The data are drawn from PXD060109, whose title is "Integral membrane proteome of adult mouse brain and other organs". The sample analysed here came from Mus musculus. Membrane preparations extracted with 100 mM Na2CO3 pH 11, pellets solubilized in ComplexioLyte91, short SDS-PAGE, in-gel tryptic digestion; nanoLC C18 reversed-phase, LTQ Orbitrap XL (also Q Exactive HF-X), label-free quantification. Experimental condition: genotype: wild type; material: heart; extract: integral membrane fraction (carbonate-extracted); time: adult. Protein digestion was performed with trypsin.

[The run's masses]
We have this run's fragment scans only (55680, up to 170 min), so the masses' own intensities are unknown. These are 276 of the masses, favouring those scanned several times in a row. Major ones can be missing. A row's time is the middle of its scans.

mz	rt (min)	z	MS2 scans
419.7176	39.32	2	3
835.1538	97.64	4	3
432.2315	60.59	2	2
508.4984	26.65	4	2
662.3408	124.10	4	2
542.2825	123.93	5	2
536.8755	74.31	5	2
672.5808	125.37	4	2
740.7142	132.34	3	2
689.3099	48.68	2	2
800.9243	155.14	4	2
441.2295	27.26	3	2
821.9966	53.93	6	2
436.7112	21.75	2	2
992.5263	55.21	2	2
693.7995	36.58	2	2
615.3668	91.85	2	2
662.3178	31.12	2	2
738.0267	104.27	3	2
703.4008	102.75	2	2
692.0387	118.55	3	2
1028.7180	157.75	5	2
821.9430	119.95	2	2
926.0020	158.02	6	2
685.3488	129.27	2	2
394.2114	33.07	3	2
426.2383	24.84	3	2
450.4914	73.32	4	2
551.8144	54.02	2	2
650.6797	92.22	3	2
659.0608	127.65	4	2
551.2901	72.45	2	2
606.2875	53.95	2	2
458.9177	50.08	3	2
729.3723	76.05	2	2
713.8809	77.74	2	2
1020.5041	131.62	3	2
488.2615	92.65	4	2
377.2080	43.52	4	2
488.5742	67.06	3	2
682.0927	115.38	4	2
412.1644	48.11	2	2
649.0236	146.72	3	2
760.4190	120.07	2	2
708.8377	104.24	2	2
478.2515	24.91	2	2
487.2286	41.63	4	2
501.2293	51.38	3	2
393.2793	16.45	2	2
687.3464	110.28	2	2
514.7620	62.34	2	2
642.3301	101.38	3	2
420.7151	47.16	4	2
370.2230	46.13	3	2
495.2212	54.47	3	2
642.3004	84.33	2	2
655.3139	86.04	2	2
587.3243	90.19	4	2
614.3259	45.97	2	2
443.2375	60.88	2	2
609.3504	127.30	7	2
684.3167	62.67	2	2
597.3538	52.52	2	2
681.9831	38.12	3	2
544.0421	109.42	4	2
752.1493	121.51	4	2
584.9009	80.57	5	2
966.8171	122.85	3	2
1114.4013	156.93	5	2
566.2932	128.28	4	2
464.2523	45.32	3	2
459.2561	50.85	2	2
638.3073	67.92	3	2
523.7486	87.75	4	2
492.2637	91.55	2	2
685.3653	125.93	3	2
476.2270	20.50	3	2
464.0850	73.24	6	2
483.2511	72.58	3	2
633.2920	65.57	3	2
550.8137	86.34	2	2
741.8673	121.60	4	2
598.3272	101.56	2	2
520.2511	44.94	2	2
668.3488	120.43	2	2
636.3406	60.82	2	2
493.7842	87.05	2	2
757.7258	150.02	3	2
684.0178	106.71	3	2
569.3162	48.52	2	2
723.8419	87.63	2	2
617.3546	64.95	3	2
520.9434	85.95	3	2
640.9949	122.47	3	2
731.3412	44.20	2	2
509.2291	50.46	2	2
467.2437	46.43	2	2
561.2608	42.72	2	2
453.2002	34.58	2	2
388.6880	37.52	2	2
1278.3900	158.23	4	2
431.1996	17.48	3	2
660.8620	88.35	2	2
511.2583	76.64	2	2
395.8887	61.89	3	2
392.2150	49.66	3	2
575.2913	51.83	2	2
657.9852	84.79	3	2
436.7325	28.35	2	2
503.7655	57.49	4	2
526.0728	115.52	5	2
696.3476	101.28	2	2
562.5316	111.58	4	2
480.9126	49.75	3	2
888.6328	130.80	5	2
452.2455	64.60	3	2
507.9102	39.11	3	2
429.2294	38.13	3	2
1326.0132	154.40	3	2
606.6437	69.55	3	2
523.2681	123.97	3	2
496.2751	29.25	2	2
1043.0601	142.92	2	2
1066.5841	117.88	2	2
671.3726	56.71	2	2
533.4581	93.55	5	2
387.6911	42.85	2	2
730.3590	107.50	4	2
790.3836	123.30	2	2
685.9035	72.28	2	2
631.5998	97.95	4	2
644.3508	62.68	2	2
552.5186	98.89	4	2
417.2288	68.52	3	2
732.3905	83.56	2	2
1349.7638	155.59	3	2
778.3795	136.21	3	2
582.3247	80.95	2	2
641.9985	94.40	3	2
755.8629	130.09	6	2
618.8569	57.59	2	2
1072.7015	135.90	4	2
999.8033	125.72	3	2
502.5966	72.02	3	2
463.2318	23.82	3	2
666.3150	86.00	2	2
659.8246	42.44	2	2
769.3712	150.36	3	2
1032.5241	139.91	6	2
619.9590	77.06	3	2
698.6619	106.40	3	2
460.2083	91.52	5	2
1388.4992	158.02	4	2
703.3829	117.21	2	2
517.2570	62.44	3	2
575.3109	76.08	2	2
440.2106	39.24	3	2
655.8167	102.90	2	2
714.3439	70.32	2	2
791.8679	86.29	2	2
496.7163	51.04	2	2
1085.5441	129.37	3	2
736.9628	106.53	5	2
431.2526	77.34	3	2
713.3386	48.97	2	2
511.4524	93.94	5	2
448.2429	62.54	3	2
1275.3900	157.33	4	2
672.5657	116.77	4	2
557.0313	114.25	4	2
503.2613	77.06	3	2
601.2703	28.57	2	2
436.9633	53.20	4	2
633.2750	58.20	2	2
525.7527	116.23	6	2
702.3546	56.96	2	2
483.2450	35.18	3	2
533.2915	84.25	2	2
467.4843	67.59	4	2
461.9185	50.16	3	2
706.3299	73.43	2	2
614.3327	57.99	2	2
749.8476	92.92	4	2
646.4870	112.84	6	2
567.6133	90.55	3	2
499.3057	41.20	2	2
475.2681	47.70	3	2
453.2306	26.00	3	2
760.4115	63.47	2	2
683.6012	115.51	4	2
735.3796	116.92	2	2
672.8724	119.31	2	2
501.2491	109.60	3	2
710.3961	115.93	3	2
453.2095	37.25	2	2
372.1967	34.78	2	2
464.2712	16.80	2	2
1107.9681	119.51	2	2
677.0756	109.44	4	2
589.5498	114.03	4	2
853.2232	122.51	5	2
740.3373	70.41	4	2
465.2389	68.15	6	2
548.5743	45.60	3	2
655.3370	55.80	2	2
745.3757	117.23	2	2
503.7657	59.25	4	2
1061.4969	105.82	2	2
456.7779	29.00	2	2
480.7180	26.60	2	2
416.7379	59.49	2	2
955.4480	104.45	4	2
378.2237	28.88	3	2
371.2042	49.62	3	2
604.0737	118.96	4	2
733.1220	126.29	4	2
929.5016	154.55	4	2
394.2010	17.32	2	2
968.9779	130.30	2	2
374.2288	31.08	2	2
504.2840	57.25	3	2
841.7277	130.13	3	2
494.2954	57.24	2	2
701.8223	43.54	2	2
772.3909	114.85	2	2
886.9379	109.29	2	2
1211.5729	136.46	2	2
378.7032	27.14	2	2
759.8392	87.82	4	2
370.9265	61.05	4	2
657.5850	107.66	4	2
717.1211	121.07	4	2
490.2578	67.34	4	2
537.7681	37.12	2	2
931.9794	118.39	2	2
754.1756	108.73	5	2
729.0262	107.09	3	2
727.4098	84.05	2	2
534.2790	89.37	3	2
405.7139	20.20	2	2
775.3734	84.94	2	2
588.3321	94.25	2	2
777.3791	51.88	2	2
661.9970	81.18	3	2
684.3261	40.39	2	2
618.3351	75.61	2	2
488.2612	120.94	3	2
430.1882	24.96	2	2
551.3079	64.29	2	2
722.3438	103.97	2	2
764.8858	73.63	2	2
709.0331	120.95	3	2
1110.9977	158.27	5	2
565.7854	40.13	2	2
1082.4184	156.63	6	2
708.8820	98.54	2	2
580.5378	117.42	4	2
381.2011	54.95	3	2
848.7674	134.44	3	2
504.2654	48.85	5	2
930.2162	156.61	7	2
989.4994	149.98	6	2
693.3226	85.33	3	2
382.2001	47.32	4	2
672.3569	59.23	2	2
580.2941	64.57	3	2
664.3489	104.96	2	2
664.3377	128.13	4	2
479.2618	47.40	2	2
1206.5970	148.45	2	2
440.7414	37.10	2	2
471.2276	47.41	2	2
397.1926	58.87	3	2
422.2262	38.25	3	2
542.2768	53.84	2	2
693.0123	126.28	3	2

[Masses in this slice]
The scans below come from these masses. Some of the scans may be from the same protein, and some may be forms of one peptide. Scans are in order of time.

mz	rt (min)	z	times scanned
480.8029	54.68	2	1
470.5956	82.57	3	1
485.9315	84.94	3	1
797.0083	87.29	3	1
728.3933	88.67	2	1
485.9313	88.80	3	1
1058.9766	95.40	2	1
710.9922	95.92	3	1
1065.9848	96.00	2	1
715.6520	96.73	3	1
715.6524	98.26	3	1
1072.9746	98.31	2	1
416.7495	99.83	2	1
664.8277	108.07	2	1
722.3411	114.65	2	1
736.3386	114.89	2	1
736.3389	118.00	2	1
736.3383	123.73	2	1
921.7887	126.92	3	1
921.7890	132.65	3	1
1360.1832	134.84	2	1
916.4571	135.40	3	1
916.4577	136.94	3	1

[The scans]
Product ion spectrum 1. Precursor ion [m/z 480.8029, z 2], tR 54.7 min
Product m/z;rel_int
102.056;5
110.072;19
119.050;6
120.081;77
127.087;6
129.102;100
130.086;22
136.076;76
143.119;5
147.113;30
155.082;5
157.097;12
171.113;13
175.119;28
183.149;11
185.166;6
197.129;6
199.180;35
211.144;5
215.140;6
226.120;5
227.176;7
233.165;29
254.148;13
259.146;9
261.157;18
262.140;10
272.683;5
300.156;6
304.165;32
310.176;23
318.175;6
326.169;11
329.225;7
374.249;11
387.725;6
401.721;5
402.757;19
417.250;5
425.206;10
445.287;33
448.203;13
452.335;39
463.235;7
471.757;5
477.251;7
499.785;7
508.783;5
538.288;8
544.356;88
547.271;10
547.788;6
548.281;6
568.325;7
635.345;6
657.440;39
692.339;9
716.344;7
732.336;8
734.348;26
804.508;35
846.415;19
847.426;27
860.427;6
Assignment: GVFIVAAKR
P(correct): 99%
Not ruled out: none
Labelled peaks: 120.081 = F immonium, 129.102 = a2, 143.119 = internal-VA-CO, 157.097 = b2, 171.113 = internal-VA, 175.119 = y1, 233.165 = internal-FI-CO, 261.157 = internal-FI, 272.683 = y5^2+, 304.165 = b3, 329.225 = y6^2+, 374.249 = y3, 402.757 = y7^2+, 417.250 = b4, 445.287 = y4, 544.356 = y5, 657.440 = y6, 804.508 = y7

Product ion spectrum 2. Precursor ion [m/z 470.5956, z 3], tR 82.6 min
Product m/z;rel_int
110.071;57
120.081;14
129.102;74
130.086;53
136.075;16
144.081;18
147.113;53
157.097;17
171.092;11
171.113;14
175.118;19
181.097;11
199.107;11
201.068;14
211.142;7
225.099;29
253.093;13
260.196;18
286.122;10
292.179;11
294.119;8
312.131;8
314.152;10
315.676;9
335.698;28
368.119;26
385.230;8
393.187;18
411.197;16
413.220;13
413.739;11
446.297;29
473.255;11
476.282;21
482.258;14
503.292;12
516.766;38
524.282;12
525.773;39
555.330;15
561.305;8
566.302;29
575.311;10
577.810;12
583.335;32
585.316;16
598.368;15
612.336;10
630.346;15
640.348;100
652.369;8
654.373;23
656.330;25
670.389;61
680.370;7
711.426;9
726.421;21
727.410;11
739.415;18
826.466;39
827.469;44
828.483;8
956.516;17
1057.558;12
Assignment: VGVPTETGALT(-h2o)LNR
P(correct): 30%
Not ruled out: VGVPTET(-h2o)GALTLNR (10%)
Labelled peaks under the best match: 129.102 = a2, 157.097 = b2, 175.118 = y1, 577.810 = y11^2+, 598.368 = y5, 652.369 = y6-NH3, 726.421 = y7, 827.469 = y8, 956.516 = y9, 1057.558 = y10

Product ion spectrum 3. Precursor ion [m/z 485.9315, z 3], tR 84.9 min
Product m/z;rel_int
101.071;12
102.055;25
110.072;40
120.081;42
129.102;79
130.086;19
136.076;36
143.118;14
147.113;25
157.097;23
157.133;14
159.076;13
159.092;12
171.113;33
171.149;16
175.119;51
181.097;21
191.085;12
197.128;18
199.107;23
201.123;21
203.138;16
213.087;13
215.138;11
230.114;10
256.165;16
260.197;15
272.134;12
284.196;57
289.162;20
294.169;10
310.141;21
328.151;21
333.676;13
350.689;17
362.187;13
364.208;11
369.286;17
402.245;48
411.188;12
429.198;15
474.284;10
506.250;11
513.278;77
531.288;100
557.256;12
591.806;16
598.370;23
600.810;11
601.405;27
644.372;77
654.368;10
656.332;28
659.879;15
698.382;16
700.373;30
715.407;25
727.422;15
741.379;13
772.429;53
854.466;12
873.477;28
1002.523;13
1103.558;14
Assignment: VGVPTETGALT(fo)LNR
P(correct): 90%
Not ruled out: none
Labelled peaks: 102.055 = E immonium, 129.102 = a2, 157.097 = b2, 159.076 = internal-TG, 171.113 = internal-PT-CO, 175.119 = y1, 181.097 = internal-PT-H2O, 197.128 = internal-VP, 199.107 = internal-PT, 230.114 = internal-TGA, 256.165 = b3, 272.134 = y2-NH3, 289.162 = y2, 310.141 = internal-PTE-H2O, 328.151 = internal-PTE, 402.245 = y3, 429.198 = internal-PTET, 513.278 = y4-H2O, 531.288 = y4, 557.256 = internal-PTETGA, 591.806 = y11-H2O^2+, 600.810 = y11^2+, 644.372 = y5, 698.382 = y6-NH3, 715.407 = y6, 741.379 = b8, 772.429 = y7, 873.477 = y8, 1002.523 = y9, 1103.558 = y10

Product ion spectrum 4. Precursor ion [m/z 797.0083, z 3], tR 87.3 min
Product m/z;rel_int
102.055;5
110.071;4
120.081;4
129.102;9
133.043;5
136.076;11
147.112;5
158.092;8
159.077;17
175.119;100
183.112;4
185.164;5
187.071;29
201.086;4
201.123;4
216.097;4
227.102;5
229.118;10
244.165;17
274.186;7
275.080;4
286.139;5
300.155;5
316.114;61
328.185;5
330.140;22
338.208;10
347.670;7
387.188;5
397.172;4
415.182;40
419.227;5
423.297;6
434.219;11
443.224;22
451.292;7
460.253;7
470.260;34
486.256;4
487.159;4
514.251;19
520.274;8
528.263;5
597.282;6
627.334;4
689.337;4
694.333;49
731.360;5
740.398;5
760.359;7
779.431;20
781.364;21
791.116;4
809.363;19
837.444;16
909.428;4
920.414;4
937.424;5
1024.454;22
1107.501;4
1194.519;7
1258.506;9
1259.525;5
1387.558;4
Assignment: DAEVVLC(cam)GGTESM(ox)SQS(fo)PYC(cam)VR
P(correct): 50%
Not ruled out: DAEVVLC(cam)GGTESM(ox)S(fo)QSPYC(cam)VR (35%)
Labelled peaks under the best match: 102.055 = E immonium, 133.043 = C(cam) immonium, 136.076 = Y immonium, 158.092 = y1-NH3, 159.077 = a2, 175.119 = y1, 187.071 = b2, 201.086 = internal-AE, 201.123 = internal-EV-CO, 216.097 = internal-SQ, 229.118 = internal-EV, 274.186 = y2, 275.080 = internal-C(cam)GG, 300.155 = internal-AEV, 316.114 = b3, 328.185 = internal-EVV, 347.670 = y5^2+, 387.188 = a4, 397.172 = b4-H2O, 415.182 = b4, 434.219 = y3, 486.256 = a5, 514.251 = b5, 597.282 = y4, 627.334 = b6, 694.333 = y5, 809.363 = y6, 937.424 = y7, 1024.454 = y8, 1194.519 = y10-CH4SO, 1387.558 = y11

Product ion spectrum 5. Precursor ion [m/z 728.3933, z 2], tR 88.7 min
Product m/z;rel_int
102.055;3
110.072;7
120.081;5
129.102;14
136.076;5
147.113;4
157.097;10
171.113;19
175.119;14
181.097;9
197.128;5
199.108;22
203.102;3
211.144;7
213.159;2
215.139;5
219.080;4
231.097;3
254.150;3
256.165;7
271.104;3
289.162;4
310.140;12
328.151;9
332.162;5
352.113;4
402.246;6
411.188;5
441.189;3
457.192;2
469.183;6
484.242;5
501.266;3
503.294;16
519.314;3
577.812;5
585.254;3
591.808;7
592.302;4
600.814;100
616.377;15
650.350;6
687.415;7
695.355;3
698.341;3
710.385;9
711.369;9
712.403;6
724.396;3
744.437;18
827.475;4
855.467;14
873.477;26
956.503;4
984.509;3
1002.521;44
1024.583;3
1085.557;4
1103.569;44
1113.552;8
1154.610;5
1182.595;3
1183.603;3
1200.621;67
Same neutral mass as scan 3, at another charge, but 4 min later. A modification may sit on another residue here, which would move the fragments between the two sites. The peaks in common include that scan's b3, y1, y2, y3, y8, y9, y10 and y11^2+.
Assignment: VGVPTET(fo)GALTLNR
P(correct): 90%
Not ruled out: none
Labelled peaks: 102.055 = E immonium, 129.102 = a2, 157.097 = b2, 171.113 = internal-PT-CO, 175.119 = y1, 181.097 = internal-PT-H2O, 197.128 = internal-VP, 199.108 = internal-PT, 203.102 = internal-TE-CO, 215.139 = internal-LT, 231.097 = internal-TE, 254.150 = internal-GVP, 256.165 = b3, 289.162 = y2, 310.140 = internal-PTE-H2O, 328.151 = internal-PTE, 402.246 = y3, 457.192 = internal-PTET(fo), 503.294 = y4, 585.254 = internal-PTET(fo)GA, 591.808 = y11-H2O^2+, 592.302 = y11-NH3^2+, 600.814 = y11^2+, 616.377 = y5, 650.350 = y12^2+, 687.415 = y6, 744.437 = y7, 855.467 = y8-H2O, 873.477 = y8, 984.509 = y9-H2O, 1002.521 = y9, 1085.557 = y10-H2O, 1103.569 = y10, 1183.603 = y11-NH3, 1200.621 = y11

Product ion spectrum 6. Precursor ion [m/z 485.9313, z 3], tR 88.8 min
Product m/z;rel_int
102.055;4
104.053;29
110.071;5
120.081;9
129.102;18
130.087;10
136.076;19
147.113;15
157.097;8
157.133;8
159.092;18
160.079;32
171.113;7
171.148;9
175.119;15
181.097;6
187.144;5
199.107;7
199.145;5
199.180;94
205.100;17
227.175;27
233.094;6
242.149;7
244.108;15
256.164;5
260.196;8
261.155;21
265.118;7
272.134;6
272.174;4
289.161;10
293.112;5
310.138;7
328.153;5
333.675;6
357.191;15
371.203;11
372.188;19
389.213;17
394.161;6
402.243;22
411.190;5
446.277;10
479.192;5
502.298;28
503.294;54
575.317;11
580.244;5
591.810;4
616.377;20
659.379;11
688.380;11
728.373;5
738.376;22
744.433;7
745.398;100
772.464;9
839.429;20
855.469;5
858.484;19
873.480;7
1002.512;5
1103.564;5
The same neutral mass as scan 5, in a different charge state and at about the same time. The peaks in common include scan 5's y2, y3, y4, y5, y7, y8, y9 and y10.
Assignment: VGVPTET(fo)GALTLNR
P(correct): 90%
Not ruled out: none
Labelled peaks: 102.055 = E immonium, 129.102 = a2, 157.097 = b2, 175.119 = y1, 242.149 = internal-GAL, 256.164 = b3, 272.134 = y2-NH3, 289.161 = y2, 402.243 = y3, 503.294 = y4, 591.810 = y11-H2O^2+, 616.377 = y5, 744.433 = y7, 855.469 = y8-H2O, 873.480 = y8, 1002.512 = y9, 1103.564 = y10

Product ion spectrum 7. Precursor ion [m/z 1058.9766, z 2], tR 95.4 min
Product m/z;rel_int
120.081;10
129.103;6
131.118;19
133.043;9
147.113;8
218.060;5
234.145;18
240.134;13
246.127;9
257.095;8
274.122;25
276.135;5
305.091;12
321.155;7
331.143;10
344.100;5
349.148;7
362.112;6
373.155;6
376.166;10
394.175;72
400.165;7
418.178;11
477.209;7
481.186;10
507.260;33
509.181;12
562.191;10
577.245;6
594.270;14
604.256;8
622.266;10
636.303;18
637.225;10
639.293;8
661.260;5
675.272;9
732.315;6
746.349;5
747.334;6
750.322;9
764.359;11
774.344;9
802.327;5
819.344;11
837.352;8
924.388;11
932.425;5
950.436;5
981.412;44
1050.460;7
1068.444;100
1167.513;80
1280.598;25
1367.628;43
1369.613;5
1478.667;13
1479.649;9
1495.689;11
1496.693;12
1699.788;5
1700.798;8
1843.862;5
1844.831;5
Assignment: LC(cam)GSGFQSIVSGC(cam)QEIC(cam)SK
P(correct): 99%
Not ruled out: none
Labelled peaks: 120.081 = F immonium, 129.103 = y1-H2O, 133.043 = C(cam) immonium, 147.113 = y1, 218.060 = internal-C(cam)G, 234.145 = y2, 246.127 = a2, 274.122 = b2, 276.135 = internal-FQ, 305.091 = internal-C(cam)GS, 331.143 = b3, 349.148 = internal-GSGF, 362.112 = internal-C(cam)GSG, 376.166 = y3-H2O, 394.175 = y3, 400.165 = b4-H2O, 418.178 = b4, 507.260 = y4, 594.270 = a6, 604.256 = b6-H2O, 622.266 = b6, 636.303 = y5, 732.315 = b7-H2O, 746.349 = y6-H2O, 747.334 = y6-NH3, 750.322 = b7, 764.359 = y6, 819.344 = b8-H2O, 837.352 = b8, 924.388 = y7, 932.425 = b9-H2O, 950.436 = b9, 981.412 = y8, 1050.460 = parent-NH3^2+, 1068.444 = y9, 1167.513 = y10, 1280.598 = y11, 1367.628 = y12, 1478.667 = y13-NH3, 1495.689 = y13, 1496.693 = y13 isotope, 1699.788 = y15, 1700.798 = y15 isotope

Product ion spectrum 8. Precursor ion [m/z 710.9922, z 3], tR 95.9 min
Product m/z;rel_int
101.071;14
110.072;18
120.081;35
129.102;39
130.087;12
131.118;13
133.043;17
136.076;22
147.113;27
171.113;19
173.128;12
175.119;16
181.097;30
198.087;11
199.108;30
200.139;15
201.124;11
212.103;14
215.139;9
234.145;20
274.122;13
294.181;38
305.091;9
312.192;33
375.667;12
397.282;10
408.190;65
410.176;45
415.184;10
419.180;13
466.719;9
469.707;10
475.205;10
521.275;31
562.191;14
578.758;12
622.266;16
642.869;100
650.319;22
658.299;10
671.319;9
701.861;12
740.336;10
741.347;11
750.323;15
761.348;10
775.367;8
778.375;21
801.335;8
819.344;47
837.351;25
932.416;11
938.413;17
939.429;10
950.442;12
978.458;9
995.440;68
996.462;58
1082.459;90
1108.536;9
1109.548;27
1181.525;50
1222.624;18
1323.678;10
Relative to scan 7, the neutral mass is about 14.02 Da heavier. Recurring here: that scan's b2, b6, b7, b8, b9, y1 and y2. Shifted by that mass: that scan's y3 to 408.190, y4 to 521.275, y5 to 650.319, y6 to 778.375, y7 to 938.413.
Assignment: LC(cam)GSGFQSIVSGC(cam)QEIC(pam)SK
P(correct): 90%
Not ruled out: none
Labelled peaks: 101.071 = Q immonium, 120.081 = F immonium, 129.102 = y1-H2O, 130.087 = y1-NH3, 133.043 = C(cam) immonium, 147.113 = y1, 173.128 = internal-SI-CO, 201.124 = internal-SI, 234.145 = y2, 274.122 = b2, 305.091 = internal-C(cam)GS, 408.190 = y3, 469.707 = y7^2+, 521.275 = y4, 622.266 = b6, 650.319 = y5, 750.323 = b7, 761.348 = y6-NH3, 778.375 = y6, 819.344 = b8-H2O, 837.351 = b8, 938.413 = y7, 950.442 = b9, 1082.459 = y9, 1181.525 = y10

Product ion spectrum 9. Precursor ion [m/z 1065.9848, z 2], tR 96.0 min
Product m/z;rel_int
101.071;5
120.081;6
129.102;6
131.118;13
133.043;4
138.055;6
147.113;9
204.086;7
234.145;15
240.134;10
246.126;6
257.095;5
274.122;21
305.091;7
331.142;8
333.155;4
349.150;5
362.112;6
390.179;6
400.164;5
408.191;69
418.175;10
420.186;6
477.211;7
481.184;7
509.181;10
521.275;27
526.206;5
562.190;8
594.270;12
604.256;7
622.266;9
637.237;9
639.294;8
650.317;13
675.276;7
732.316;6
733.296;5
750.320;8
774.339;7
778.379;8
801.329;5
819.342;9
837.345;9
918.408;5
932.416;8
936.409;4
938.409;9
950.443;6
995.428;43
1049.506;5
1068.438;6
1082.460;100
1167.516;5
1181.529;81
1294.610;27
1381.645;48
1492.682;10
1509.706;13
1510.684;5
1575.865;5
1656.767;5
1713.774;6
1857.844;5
The same neutral mass as scan 8, at another charge and at about the same time. Recurring here: that scan's y2, y3, y4, y5, y6, y7, y9 and y10.
Assignment: LC(cam)GSGFQSIVSGC(cam)QEIC(pam)SK
P(correct): 90%
Not ruled out: none
Labelled peaks: 101.071 = Q immonium, 120.081 = F immonium, 129.102 = y1-H2O, 133.043 = C(cam) immonium, 147.113 = y1, 234.145 = y2, 246.126 = a2, 274.122 = b2, 305.091 = internal-C(cam)GS, 331.142 = b3, 333.155 = internal-GFQ, 349.150 = internal-GSGF, 362.112 = internal-C(cam)GSG, 390.179 = y3-H2O, 400.164 = b4-H2O, 408.191 = y3, 418.175 = b4, 420.186 = internal-SGFQ, 521.275 = y4, 594.270 = a6, 604.256 = b6-H2O, 622.266 = b6, 639.294 = y11-NH3^2+, 650.317 = y5, 732.316 = b7-H2O, 733.296 = b7-NH3, 750.320 = b7, 778.379 = y6, 819.342 = b8-H2O, 938.409 = y7, 950.443 = b9, 995.428 = y8, 1049.506 = b10, 1082.460 = y9, 1181.529 = y10, 1294.610 = y11, 1381.645 = y12, 1492.682 = y13-NH3, 1509.706 = y13, 1656.767 = y14, 1857.844 = y17

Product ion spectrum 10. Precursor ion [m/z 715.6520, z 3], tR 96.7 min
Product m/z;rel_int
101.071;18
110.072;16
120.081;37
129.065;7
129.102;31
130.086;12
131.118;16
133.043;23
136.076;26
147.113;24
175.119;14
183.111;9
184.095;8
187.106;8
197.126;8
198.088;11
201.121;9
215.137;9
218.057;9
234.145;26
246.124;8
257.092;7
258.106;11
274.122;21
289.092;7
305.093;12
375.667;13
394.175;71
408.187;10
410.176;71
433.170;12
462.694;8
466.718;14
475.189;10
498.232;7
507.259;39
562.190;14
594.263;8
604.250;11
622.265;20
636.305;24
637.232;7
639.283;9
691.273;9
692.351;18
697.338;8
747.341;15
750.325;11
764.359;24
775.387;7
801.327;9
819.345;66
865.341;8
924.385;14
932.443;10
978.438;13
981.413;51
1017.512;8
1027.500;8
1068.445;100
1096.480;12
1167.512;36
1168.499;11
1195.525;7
Relative to scan 7, this peptide measures about 28.00 Da heavier. Recurring here: scan 7's y3, y4, y5, y6, y7, y8, y9 and y10. Shifted by that mass: that scan's b9 to 978.438.
Assignment: LC(cam)GSGFQS(fo)IVSGC(cam)QEIC(cam)SK
P(correct): 85%
Not ruled out: none
Labelled peaks: 101.071 = Q immonium, 120.081 = F immonium, 129.102 = y1-H2O, 130.086 = y1-NH3, 133.043 = C(cam) immonium, 147.113 = y1, 187.106 = internal-VS, 234.145 = y2, 246.124 = a2, 274.122 = b2, 305.093 = internal-C(cam)GS, 394.175 = y3, 462.694 = y7^2+, 507.259 = y4, 604.250 = b6-H2O, 622.265 = b6, 636.305 = y5, 747.341 = y6-NH3, 750.325 = b7, 764.359 = y6, 924.385 = y7, 978.438 = b9, 981.413 = y8, 1068.445 = y9, 1167.512 = y10

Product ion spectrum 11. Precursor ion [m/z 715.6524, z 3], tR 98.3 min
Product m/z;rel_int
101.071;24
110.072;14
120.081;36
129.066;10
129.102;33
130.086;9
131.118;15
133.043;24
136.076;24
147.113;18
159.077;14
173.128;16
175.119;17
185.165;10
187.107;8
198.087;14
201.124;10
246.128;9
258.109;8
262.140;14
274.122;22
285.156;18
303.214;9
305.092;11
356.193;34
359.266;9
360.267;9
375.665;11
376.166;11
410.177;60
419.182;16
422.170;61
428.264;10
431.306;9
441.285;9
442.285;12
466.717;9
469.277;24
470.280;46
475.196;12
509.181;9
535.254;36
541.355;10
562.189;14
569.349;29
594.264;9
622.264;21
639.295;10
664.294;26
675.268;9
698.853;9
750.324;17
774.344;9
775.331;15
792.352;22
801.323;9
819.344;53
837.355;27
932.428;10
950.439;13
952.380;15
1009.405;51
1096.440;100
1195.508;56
Same precursor as scan 10, but 2 min later. A modification may sit on another residue here, which would move the fragments between the two sites. Recurring here: scan 10's b2, b6, b7 and y1.
Assignment: LC(cam)GSGFQSIVSGC(cam)QEIC(cam)S(fo)K
P(correct): 90%
Not ruled out: none
Labelled peaks: 101.071 = Q immonium, 120.081 = F immonium, 129.102 = y1-H2O, 130.086 = y1-NH3, 133.043 = C(cam) immonium, 147.113 = y1, 173.128 = internal-SI-CO, 187.107 = internal-VS, 201.124 = internal-SI, 246.128 = a2, 258.109 = internal-QE, 262.140 = y2, 274.122 = b2, 305.092 = internal-C(cam)GS, 422.170 = y3, 475.196 = b5, 535.254 = y4, 622.264 = b6, 664.294 = y5, 750.324 = b7, 774.344 = y6-H2O, 775.331 = y6-NH3, 792.352 = y6, 819.344 = b8-H2O, 837.355 = b8, 932.428 = b9-H2O, 950.439 = b9, 952.380 = y7, 1009.405 = y8, 1096.440 = y9, 1195.508 = y10

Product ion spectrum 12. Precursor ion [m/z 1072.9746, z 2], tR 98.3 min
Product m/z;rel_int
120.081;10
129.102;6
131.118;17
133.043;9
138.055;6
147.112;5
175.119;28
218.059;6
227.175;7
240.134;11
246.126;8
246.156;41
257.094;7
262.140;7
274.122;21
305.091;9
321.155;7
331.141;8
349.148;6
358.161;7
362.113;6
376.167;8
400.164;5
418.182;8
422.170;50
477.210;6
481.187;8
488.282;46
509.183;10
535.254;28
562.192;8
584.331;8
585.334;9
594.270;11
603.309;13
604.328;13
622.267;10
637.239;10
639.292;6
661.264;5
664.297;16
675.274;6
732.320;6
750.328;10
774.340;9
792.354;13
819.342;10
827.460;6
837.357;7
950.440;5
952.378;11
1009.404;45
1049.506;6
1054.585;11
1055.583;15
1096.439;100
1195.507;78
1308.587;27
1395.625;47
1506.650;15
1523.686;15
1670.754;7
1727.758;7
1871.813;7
Same neutral mass as scan 10, at another charge, but 2 min later. A modification may sit on another residue here, which would move the fragments between the two sites. Recurring here: scan 10's b2, b6, b7 and y1.
Assignment: LC(cam)GSGFQSIVSGC(cam)QEIC(cam)S(fo)K
P(correct): 90%
Not ruled out: none
Labelled peaks: 120.081 = F immonium, 129.102 = y1-H2O, 133.043 = C(cam) immonium, 147.112 = y1, 218.059 = internal-C(cam)G, 246.126 = a2, 262.140 = y2, 274.122 = b2, 305.091 = internal-C(cam)GS, 331.141 = b3, 349.148 = internal-GSGF, 362.113 = internal-C(cam)GSG, 400.164 = b4-H2O, 422.170 = y3, 535.254 = y4, 594.270 = a6, 622.267 = b6, 664.297 = y5, 732.320 = b7-H2O, 750.328 = b7, 774.340 = y6-H2O, 792.354 = y6, 819.342 = b8-H2O, 837.357 = b8, 950.440 = b9, 952.378 = y7, 1009.404 = y8, 1049.506 = b10, 1096.439 = y9, 1195.507 = y10, 1308.587 = y11, 1395.625 = y12, 1506.650 = y13-NH3, 1523.686 = y13, 1670.754 = y14, 1727.758 = y15, 1871.813 = y17

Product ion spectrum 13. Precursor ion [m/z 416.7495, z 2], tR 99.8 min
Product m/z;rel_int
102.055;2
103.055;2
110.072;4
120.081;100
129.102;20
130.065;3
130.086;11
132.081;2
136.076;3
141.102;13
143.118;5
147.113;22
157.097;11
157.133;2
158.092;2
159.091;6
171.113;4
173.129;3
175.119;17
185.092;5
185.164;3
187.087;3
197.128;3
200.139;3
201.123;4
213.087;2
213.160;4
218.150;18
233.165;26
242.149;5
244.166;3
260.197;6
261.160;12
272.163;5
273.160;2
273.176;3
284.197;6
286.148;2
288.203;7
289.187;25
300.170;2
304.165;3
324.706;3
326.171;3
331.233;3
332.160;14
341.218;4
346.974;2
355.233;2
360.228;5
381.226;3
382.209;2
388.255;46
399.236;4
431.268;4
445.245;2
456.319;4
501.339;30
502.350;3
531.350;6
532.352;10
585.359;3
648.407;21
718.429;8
Assignment: (fo)-GVFIVAAK
P(correct): 90%
Not ruled out: none
Labelled peaks: 120.081 = F immonium, 129.102 = y1-H2O, 130.086 = y1-NH3, 143.118 = internal-VA-CO, 147.113 = y1, 157.097 = a2, 171.113 = internal-VA, 185.092 = b2, 185.164 = internal-IV-CO, 200.139 = y2-H2O, 201.123 = y2-NH3, 213.160 = internal-IV, 218.150 = y2, 233.165 = internal-FI-CO, 242.149 = internal-VAA, 261.160 = internal-FI, 272.163 = y3-NH3, 284.197 = internal-IVA, 289.187 = y3, 304.165 = a3, 324.706 = y6^2+, 332.160 = b3, 355.233 = internal-IVAA, 360.228 = internal-VFI, 388.255 = y4, 431.268 = internal-FIVA, 445.245 = b4, 501.339 = y5, 648.407 = y6

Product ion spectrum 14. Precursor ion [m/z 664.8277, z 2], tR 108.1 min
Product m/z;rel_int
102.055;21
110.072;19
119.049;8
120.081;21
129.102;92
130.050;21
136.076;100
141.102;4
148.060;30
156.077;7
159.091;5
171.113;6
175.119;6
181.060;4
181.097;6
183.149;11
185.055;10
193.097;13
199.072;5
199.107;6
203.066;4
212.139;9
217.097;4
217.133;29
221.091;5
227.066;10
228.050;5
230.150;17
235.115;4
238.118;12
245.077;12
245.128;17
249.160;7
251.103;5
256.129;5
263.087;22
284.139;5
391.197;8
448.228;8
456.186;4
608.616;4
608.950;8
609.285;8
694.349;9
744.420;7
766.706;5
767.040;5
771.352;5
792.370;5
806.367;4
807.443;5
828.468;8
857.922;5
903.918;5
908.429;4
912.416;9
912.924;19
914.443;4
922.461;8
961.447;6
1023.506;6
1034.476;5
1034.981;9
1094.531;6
Assignment: FSATDLTEFAAR
P(correct): 90%
Not ruled out: none
Labelled peaks: 102.055 = E immonium, 120.081 = F immonium, 175.119 = y1, 217.097 = b2-H2O, 694.349 = y6, 807.443 = y7, 922.461 = y8, 1023.506 = y9, 1094.531 = y10

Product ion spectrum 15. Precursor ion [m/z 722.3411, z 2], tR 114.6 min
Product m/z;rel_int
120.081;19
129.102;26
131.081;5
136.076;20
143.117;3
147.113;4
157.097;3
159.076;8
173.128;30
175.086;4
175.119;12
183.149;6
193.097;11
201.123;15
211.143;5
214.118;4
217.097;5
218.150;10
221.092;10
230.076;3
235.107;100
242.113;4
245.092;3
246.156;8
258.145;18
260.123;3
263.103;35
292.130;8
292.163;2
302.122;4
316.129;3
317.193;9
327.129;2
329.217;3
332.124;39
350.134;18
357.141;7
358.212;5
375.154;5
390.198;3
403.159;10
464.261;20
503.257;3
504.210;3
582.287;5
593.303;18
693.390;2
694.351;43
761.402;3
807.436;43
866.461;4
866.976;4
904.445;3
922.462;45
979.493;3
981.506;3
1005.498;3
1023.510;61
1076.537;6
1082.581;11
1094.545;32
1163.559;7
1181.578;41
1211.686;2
Relative to scan 14, the neutral mass is about 115.03 Da heavier. Shared peaks include scan 14's y1, y6, y7, y8, y9 and y10.
Assignment: DFSATDLTEFAAR
P(correct): 99%
Not ruled out: none
Labelled peaks: 120.081 = F immonium, 131.081 = internal-SA-CO, 159.076 = internal-SA, 175.119 = y1, 235.107 = a2, 242.113 = internal-SAT-H2O, 245.092 = b2-H2O, 246.156 = y2, 260.123 = internal-SAT, 263.103 = b2, 317.193 = y3, 332.124 = b3-H2O, 350.134 = b3, 403.159 = b4-H2O, 464.261 = y4, 503.257 = y9-H2O^2+, 504.210 = b5-H2O, 582.287 = y11-H2O^2+, 593.303 = y5, 694.351 = y6, 807.436 = y7, 904.445 = y8-H2O, 922.462 = y8, 1005.498 = y9-H2O, 1023.510 = y9, 1076.537 = y10-H2O, 1094.545 = y10, 1163.559 = y11-H2O, 1181.578 = y11

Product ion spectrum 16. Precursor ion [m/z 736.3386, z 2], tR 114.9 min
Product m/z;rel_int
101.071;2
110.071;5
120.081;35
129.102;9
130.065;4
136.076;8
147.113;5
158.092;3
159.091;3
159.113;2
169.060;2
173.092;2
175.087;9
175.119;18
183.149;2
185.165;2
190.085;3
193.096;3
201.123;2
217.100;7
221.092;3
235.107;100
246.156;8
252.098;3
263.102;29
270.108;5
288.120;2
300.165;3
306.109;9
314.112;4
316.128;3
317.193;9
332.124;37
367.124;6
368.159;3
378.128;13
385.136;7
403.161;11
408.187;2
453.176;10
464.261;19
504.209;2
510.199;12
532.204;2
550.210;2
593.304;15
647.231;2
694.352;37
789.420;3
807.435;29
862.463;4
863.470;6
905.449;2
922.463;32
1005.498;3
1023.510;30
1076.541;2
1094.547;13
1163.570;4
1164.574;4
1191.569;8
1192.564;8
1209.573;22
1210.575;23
Relative to scan 15, the neutral mass is about 28.00 Da heavier. Shared peaks include scan 15's y3, y4, y5, y6, y7, y8, y9 and y10. Moved by the same mass: that scan's b3 to 378.128, y11 to 1209.573.
Assignment: DFS(fo)ATDLTEFAAR
P(correct): 90%
Not ruled out: none
Labelled peaks: 120.081 = F immonium, 158.092 = y1-NH3, 173.092 = internal-AT, 175.119 = y1, 235.107 = a2, 246.156 = y2, 263.102 = b2, 270.108 = internal-S(fo)AT-H2O, 288.120 = internal-S(fo)AT, 300.165 = y3-NH3, 317.193 = y3, 378.128 = b3, 464.261 = y4, 532.204 = b5-H2O, 550.210 = b5, 593.304 = y5, 647.231 = b6-H2O, 694.352 = y6, 789.420 = y7-H2O, 807.435 = y7, 922.463 = y8, 1005.498 = y9-H2O, 1023.510 = y9, 1076.541 = y10-H2O, 1094.547 = y10, 1191.569 = y11-H2O, 1192.564 = y11-H2O isotope, 1209.573 = y11, 1210.575 = y11 isotope

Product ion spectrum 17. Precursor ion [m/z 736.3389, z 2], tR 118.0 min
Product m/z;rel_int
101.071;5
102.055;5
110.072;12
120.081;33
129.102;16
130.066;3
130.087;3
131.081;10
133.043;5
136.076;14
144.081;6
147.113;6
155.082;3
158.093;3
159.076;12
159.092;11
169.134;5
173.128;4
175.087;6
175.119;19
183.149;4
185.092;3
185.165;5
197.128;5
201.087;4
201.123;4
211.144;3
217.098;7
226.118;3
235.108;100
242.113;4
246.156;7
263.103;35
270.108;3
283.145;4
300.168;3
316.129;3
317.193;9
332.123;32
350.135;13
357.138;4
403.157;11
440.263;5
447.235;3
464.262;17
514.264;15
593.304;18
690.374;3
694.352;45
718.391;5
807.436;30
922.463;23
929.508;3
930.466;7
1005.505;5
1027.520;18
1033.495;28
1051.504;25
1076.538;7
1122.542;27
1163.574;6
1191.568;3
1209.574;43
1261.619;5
The same precursor as scan 16, but 3 min later. A modification may sit on another residue here, which would move the fragments between the two sites. Shared peaks include scan 16's y2, y3, y4, y5, y6, y7, y8 and y11.
Assignment: DFSAT(fo)DLTEFAAR
P(correct): 90%
Not ruled out: none
Labelled peaks: 102.055 = E immonium, 120.081 = F immonium, 131.081 = internal-SA-CO, 158.093 = y1-NH3, 159.076 = internal-SA, 175.119 = y1, 201.087 = internal-AT(fo), 235.108 = a2, 246.156 = y2, 263.103 = b2, 300.168 = y3-NH3, 317.193 = y3, 332.123 = b3-H2O, 350.135 = b3, 403.157 = b4-H2O, 447.235 = y4-NH3, 464.262 = y4, 593.304 = y5, 694.352 = y6, 807.436 = y7, 922.463 = y8, 1033.495 = y9-H2O, 1051.504 = y9, 1122.542 = y10, 1191.568 = y11-H2O, 1209.574 = y11

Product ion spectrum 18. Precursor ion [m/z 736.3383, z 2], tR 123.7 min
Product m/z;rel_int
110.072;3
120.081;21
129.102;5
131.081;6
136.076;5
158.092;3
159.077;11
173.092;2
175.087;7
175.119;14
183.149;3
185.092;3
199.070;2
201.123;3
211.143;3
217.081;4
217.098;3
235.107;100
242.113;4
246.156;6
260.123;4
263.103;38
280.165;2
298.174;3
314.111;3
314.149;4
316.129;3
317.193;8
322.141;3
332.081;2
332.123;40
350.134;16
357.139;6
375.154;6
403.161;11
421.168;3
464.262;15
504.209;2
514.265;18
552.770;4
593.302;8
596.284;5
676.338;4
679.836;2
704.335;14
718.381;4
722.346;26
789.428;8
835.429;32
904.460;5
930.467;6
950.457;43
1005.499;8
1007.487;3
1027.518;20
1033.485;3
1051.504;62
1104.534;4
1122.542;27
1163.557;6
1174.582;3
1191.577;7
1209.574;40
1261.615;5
The same precursor as scan 16, but 9 min later. A modification may sit on another residue here, which would move the fragments between the two sites. Shared peaks include that scan's b2, y1, y2, y3, y4, y5 and y11.
Assignment: DFSATDLT(fo)EFAAR
P(correct): 90%
Not ruled out: none
Labelled peaks: 120.081 = F immonium, 131.081 = internal-SA-CO, 158.092 = y1-NH3, 159.077 = internal-SA, 173.092 = internal-AT, 175.119 = y1, 199.070 = internal-TD-H2O, 217.081 = internal-TD, 235.107 = a2, 242.113 = internal-SAT-H2O, 246.156 = y2, 260.123 = internal-SAT, 263.103 = b2, 317.193 = y3, 322.141 = a3, 332.123 = b3-H2O, 350.134 = b3, 403.161 = b4-H2O, 421.168 = b4, 464.262 = y4, 504.209 = b5-H2O, 552.770 = y10-H2O^2+, 593.302 = y5, 596.284 = y11-H2O^2+, 704.335 = y6-H2O, 722.346 = y6, 835.429 = y7, 950.457 = y8, 1033.485 = y9-H2O, 1051.504 = y9, 1104.534 = y10-H2O, 1122.542 = y10, 1209.574 = y11

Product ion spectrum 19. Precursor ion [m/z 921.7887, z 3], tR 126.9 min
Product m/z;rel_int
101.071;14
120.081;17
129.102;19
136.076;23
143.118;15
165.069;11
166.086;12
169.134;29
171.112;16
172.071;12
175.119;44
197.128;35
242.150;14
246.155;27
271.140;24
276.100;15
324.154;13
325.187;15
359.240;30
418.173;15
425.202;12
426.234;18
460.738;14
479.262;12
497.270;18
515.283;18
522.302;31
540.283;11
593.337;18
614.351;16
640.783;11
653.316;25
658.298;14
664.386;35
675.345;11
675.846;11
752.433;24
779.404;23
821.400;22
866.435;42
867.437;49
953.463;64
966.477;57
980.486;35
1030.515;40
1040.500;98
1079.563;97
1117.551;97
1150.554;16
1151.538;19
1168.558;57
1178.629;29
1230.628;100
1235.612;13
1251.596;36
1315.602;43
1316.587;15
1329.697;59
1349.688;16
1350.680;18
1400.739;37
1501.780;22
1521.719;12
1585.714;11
Assignment: VPPETIDS(fo)VIVGNVM(ox)QSSSDAAYLAR
P(correct): 50%
Not ruled out: VPPET(fo)IDSVIVGNVM(ox)QSSSDAAYLAR (30%)
Labelled peaks under the best match: 101.071 = Q immonium, 136.076 = Y immonium, 169.134 = a2, 172.071 = internal-GN, 175.119 = y1, 197.128 = b2, 246.155 = y2, 271.140 = internal-VGN, 276.100 = internal-M(ox)Q, 324.154 = internal-PPE, 359.240 = y3, 418.173 = internal-GNVM(ox), 425.202 = y8-NH3^2+, 522.302 = y4, 593.337 = y5, 653.316 = internal-PPETID, 658.298 = y12^2+, 664.386 = y6, 779.404 = y7, 866.435 = y8, 953.463 = y9, 966.477 = b9, 1040.500 = y10, 1079.563 = b10, 1150.554 = y11-H2O, 1151.538 = y11-NH3, 1168.558 = y11, 1178.629 = b11, 1251.596 = y12-CH4SO, 1315.602 = y12, 1349.688 = b13, 1350.680 = b13 isotope, 1521.719 = y15-CH4SO, 1585.714 = y15

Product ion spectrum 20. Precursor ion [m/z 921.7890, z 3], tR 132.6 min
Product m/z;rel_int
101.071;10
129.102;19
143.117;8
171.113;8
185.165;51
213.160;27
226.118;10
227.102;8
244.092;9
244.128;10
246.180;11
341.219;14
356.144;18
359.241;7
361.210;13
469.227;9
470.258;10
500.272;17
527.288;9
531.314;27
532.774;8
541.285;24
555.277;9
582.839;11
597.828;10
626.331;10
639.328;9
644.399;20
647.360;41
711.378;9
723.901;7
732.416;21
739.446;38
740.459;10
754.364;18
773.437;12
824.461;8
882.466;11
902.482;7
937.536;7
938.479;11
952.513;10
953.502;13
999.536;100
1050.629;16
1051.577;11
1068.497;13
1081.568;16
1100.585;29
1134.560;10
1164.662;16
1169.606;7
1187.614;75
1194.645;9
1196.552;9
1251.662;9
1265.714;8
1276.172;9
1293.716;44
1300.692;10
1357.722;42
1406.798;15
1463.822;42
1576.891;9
Assignment: VPPETIDSVIVGNVM(ox)QSS(fo)SDAAYLAR
P(correct): 15%
Not ruled out: VPPETIDSVIVGNVM(ox)QSSS(fo)DAAYLAR (15%); VPPETIDSVIVGNVM(ox)QS(fo)SSDAAYLAR (10%)
Labelled peaks under the best match: 101.071 = Q immonium, 359.241 = y3, 647.360 = y6-NH3, 938.479 = b9, 1051.577 = b10, 1068.497 = y10, 1196.552 = y11

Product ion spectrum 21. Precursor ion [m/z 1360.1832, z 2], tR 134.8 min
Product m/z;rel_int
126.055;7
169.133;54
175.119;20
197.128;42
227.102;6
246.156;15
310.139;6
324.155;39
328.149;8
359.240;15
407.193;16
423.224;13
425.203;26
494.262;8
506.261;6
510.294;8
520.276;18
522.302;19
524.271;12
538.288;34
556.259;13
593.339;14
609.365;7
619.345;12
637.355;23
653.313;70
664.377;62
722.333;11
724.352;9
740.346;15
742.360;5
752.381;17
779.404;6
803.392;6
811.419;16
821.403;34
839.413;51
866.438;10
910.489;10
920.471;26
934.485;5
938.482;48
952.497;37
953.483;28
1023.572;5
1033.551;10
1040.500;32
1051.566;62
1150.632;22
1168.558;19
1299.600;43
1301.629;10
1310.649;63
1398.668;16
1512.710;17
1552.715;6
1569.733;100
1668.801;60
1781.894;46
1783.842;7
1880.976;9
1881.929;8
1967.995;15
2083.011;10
Assignment: VPPETIDSVIVGNVMQSSSDAAYLAR
P(correct): 99%
Not ruled out: none
Labelled peaks: 169.133 = a2, 175.119 = y1, 197.128 = b2, 227.102 = internal-PE, 246.156 = y2, 310.139 = internal-PET-H2O, 324.155 = internal-PPE, 328.149 = internal-PET, 359.240 = y3, 423.224 = b4, 425.203 = internal-PPET, 506.261 = b5-H2O, 522.302 = y4, 524.271 = b5, 538.288 = internal-PPETI, 556.259 = internal-PETID, 593.339 = y5, 619.345 = b6-H2O, 637.355 = b6, 653.313 = internal-PPETID, 664.377 = y6, 752.381 = b7, 779.404 = y7, 811.419 = a8, 821.403 = b8-H2O, 839.413 = b8, 866.438 = y8, 910.489 = a9, 920.471 = b9-H2O, 938.482 = b9, 1023.572 = a10, 1033.551 = b10-H2O, 1040.500 = y10, 1051.566 = b10, 1150.632 = b11, 1168.558 = y11, 1299.600 = y12, 1310.649 = y25^2+, 1398.668 = y13, 1512.710 = y14, 1552.715 = y15-NH3, 1569.733 = y15, 1668.801 = y16, 1781.894 = y17, 1967.995 = y19, 2083.011 = y20

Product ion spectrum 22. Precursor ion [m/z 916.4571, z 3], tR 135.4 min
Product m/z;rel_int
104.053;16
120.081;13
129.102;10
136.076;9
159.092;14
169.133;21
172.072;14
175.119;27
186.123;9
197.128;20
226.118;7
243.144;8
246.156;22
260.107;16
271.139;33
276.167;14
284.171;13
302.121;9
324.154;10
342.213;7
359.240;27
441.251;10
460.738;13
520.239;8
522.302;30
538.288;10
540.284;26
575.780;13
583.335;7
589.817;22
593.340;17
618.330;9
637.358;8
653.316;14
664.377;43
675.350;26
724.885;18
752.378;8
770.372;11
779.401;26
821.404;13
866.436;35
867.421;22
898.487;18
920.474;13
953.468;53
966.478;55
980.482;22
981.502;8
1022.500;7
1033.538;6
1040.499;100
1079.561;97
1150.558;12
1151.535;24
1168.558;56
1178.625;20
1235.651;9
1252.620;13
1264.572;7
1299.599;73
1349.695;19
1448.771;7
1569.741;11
Relative to scan 21, the neutral mass is about 28.00 Da heavier. Recurring here: scan 21's y5, y6, y7, y8, y10, y11, y12 and y15. Shifted by that mass: that scan's b9 to 966.478, b10 to 1079.561, b11 to 1178.625.
Assignment: VPPETIDS(fo)VIVGNVMQSSSDAAYLAR
P(correct): 80%
Not ruled out: none
Labelled peaks: 104.053 = M immonium, 136.076 = Y immonium, 169.133 = a2, 172.072 = internal-GN, 175.119 = y1, 197.128 = b2, 246.156 = y2, 260.107 = internal-MQ, 271.139 = internal-VGN, 276.167 = b3-H2O, 324.154 = internal-PPE, 342.213 = y3-NH3, 359.240 = y3, 522.302 = y4, 538.288 = internal-PPETI, 575.780 = y11-H2O^2+, 593.340 = y5, 637.358 = b6, 653.316 = internal-PPETID, 664.377 = y6, 752.378 = b7, 779.401 = y7, 866.436 = y8, 953.468 = y9, 966.478 = b9, 1040.499 = y10, 1079.561 = b10, 1150.558 = y11-H2O, 1151.535 = y11-NH3, 1168.558 = y11, 1178.625 = b11, 1235.651 = b12, 1299.599 = y12, 1349.695 = b13, 1448.771 = b14, 1569.741 = y15

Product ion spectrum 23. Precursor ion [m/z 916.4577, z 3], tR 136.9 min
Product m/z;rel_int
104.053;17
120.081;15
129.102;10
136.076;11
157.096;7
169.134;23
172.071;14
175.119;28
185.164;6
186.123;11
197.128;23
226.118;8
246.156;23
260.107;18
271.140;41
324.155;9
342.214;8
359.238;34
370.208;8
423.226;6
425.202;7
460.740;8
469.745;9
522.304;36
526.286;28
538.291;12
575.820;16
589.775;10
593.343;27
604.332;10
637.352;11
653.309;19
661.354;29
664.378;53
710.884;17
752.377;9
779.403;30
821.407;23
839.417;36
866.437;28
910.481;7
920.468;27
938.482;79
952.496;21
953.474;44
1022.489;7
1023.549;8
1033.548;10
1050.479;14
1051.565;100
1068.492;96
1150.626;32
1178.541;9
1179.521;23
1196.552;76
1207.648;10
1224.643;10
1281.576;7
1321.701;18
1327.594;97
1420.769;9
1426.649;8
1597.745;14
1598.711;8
Against scan 21, the neutral mass is about 28.00 Da heavier. Recurring here: that scan's y1, y2, y3, y4, y5, y6, y7 and y8. Shifted by that mass: that scan's y10 to 1068.492, y11 to 1196.552, y12 to 1327.594, y13 to 1426.649, y15 to 1597.745.
Assignment: VPPETIDSVIVGNVMQS(fo)SSDAAYLAR
P(correct): 80%
Not ruled out: PVPETIDSVIVGNVMQS(fo)SSDAAYLAR (10%)
Labelled peaks under the best match: 104.053 = M immonium, 129.102 = internal-VG-CO, 136.076 = Y immonium, 157.096 = internal-VG, 169.134 = a2, 172.071 = internal-GN, 175.119 = y1, 197.128 = b2, 246.156 = y2, 260.107 = internal-MQ, 271.140 = internal-VGN, 324.155 = internal-PPE, 342.214 = y3-NH3, 359.238 = y3, 370.208 = internal-VGNV, 423.226 = b4, 425.202 = y8-NH3^2+, 522.304 = y4, 538.291 = internal-PPETI, 589.775 = y11-H2O^2+, 593.343 = y5, 637.352 = b6, 653.309 = internal-PPETID, 664.378 = y6, 752.377 = b7, 779.403 = y7, 821.407 = b8-H2O, 839.417 = b8, 866.437 = y8, 910.481 = a9, 920.468 = b9-H2O, 938.482 = b9, 953.474 = y9, 1033.548 = b10-H2O, 1050.479 = y10-H2O, 1051.565 = b10, 1068.492 = y10, 1150.626 = b11, 1178.541 = y11-H2O, 1179.521 = y11-NH3, 1196.552 = y11, 1207.648 = b12, 1321.701 = b13, 1327.594 = y12, 1420.769 = b14, 1426.649 = y13, 1597.745 = y15

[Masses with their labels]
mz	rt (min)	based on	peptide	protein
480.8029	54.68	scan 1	GVFIVAAKR	Acaa2
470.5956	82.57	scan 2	VGVPTETGALT(-h2o)LNR (only a guess)	Acaa2, if the peptide is right
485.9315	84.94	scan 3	VGVPTETGALT(fo)LNR	Acaa2
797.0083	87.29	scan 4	DAEVVLC(cam)GGTESM(ox)SQS(fo)PYC(cam)VR (site uncertain)	Acaa2
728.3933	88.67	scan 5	VGVPTET(fo)GALTLNR	Acaa2
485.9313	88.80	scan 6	VGVPTET(fo)GALTLNR	Acaa2
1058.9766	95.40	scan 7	LC(cam)GSGFQSIVSGC(cam)QEIC(cam)SK	Acaa2
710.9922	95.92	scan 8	LC(cam)GSGFQSIVSGC(cam)QEIC(pam)SK	Acaa2
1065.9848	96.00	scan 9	LC(cam)GSGFQSIVSGC(cam)QEIC(pam)SK	Acaa2
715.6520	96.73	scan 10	LC(cam)GSGFQS(fo)IVSGC(cam)QEIC(cam)SK	Acaa2
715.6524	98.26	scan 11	LC(cam)GSGFQSIVSGC(cam)QEIC(cam)S(fo)K	Acaa2
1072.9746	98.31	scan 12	LC(cam)GSGFQSIVSGC(cam)QEIC(cam)S(fo)K	Acaa2
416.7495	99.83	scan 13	(fo)-GVFIVAAK	Acaa2
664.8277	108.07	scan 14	FSATDLTEFAAR	Acaa2
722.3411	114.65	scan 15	DFSATDLTEFAAR	Acaa2
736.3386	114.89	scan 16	DFS(fo)ATDLTEFAAR	Acaa2
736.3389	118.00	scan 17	DFSAT(fo)DLTEFAAR	Acaa2
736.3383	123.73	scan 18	DFSATDLT(fo)EFAAR	Acaa2
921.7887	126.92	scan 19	VPPETIDS(fo)VIVGNVM(ox)QSSSDAAYLAR (only a guess)	Acaa2, if the peptide is right
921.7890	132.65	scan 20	VPPETIDSVIVGNVM(ox)QSS(fo)SDAAYLAR (only a guess)	Acaa2, if the peptide is right
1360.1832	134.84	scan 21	VPPETIDSVIVGNVMQSSSDAAYLAR	Acaa2
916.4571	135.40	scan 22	VPPETIDS(fo)VIVGNVMQSSSDAAYLAR (uncertain)	Acaa2, if the peptide is right
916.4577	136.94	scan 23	VPPETIDSVIVGNVMQS(fo)SSDAAYLAR (uncertain)	Acaa2, if the peptide is right

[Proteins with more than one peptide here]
- Scans 1, 3, 4, 5, 6, 7, 8, 9, 10, 11, 12, 13, 14, 15, 16, 17, 18 and 21: 8 peptides of 3-ketoacyl-CoA thiolase, mitochondrial (Acaa2, Q8BWT1). These scans cover residues 6-14, 26-38, 46-71 and 77-130 of its 397 residues. Scans 2, 19, 20, 22 and 23 may belong here too.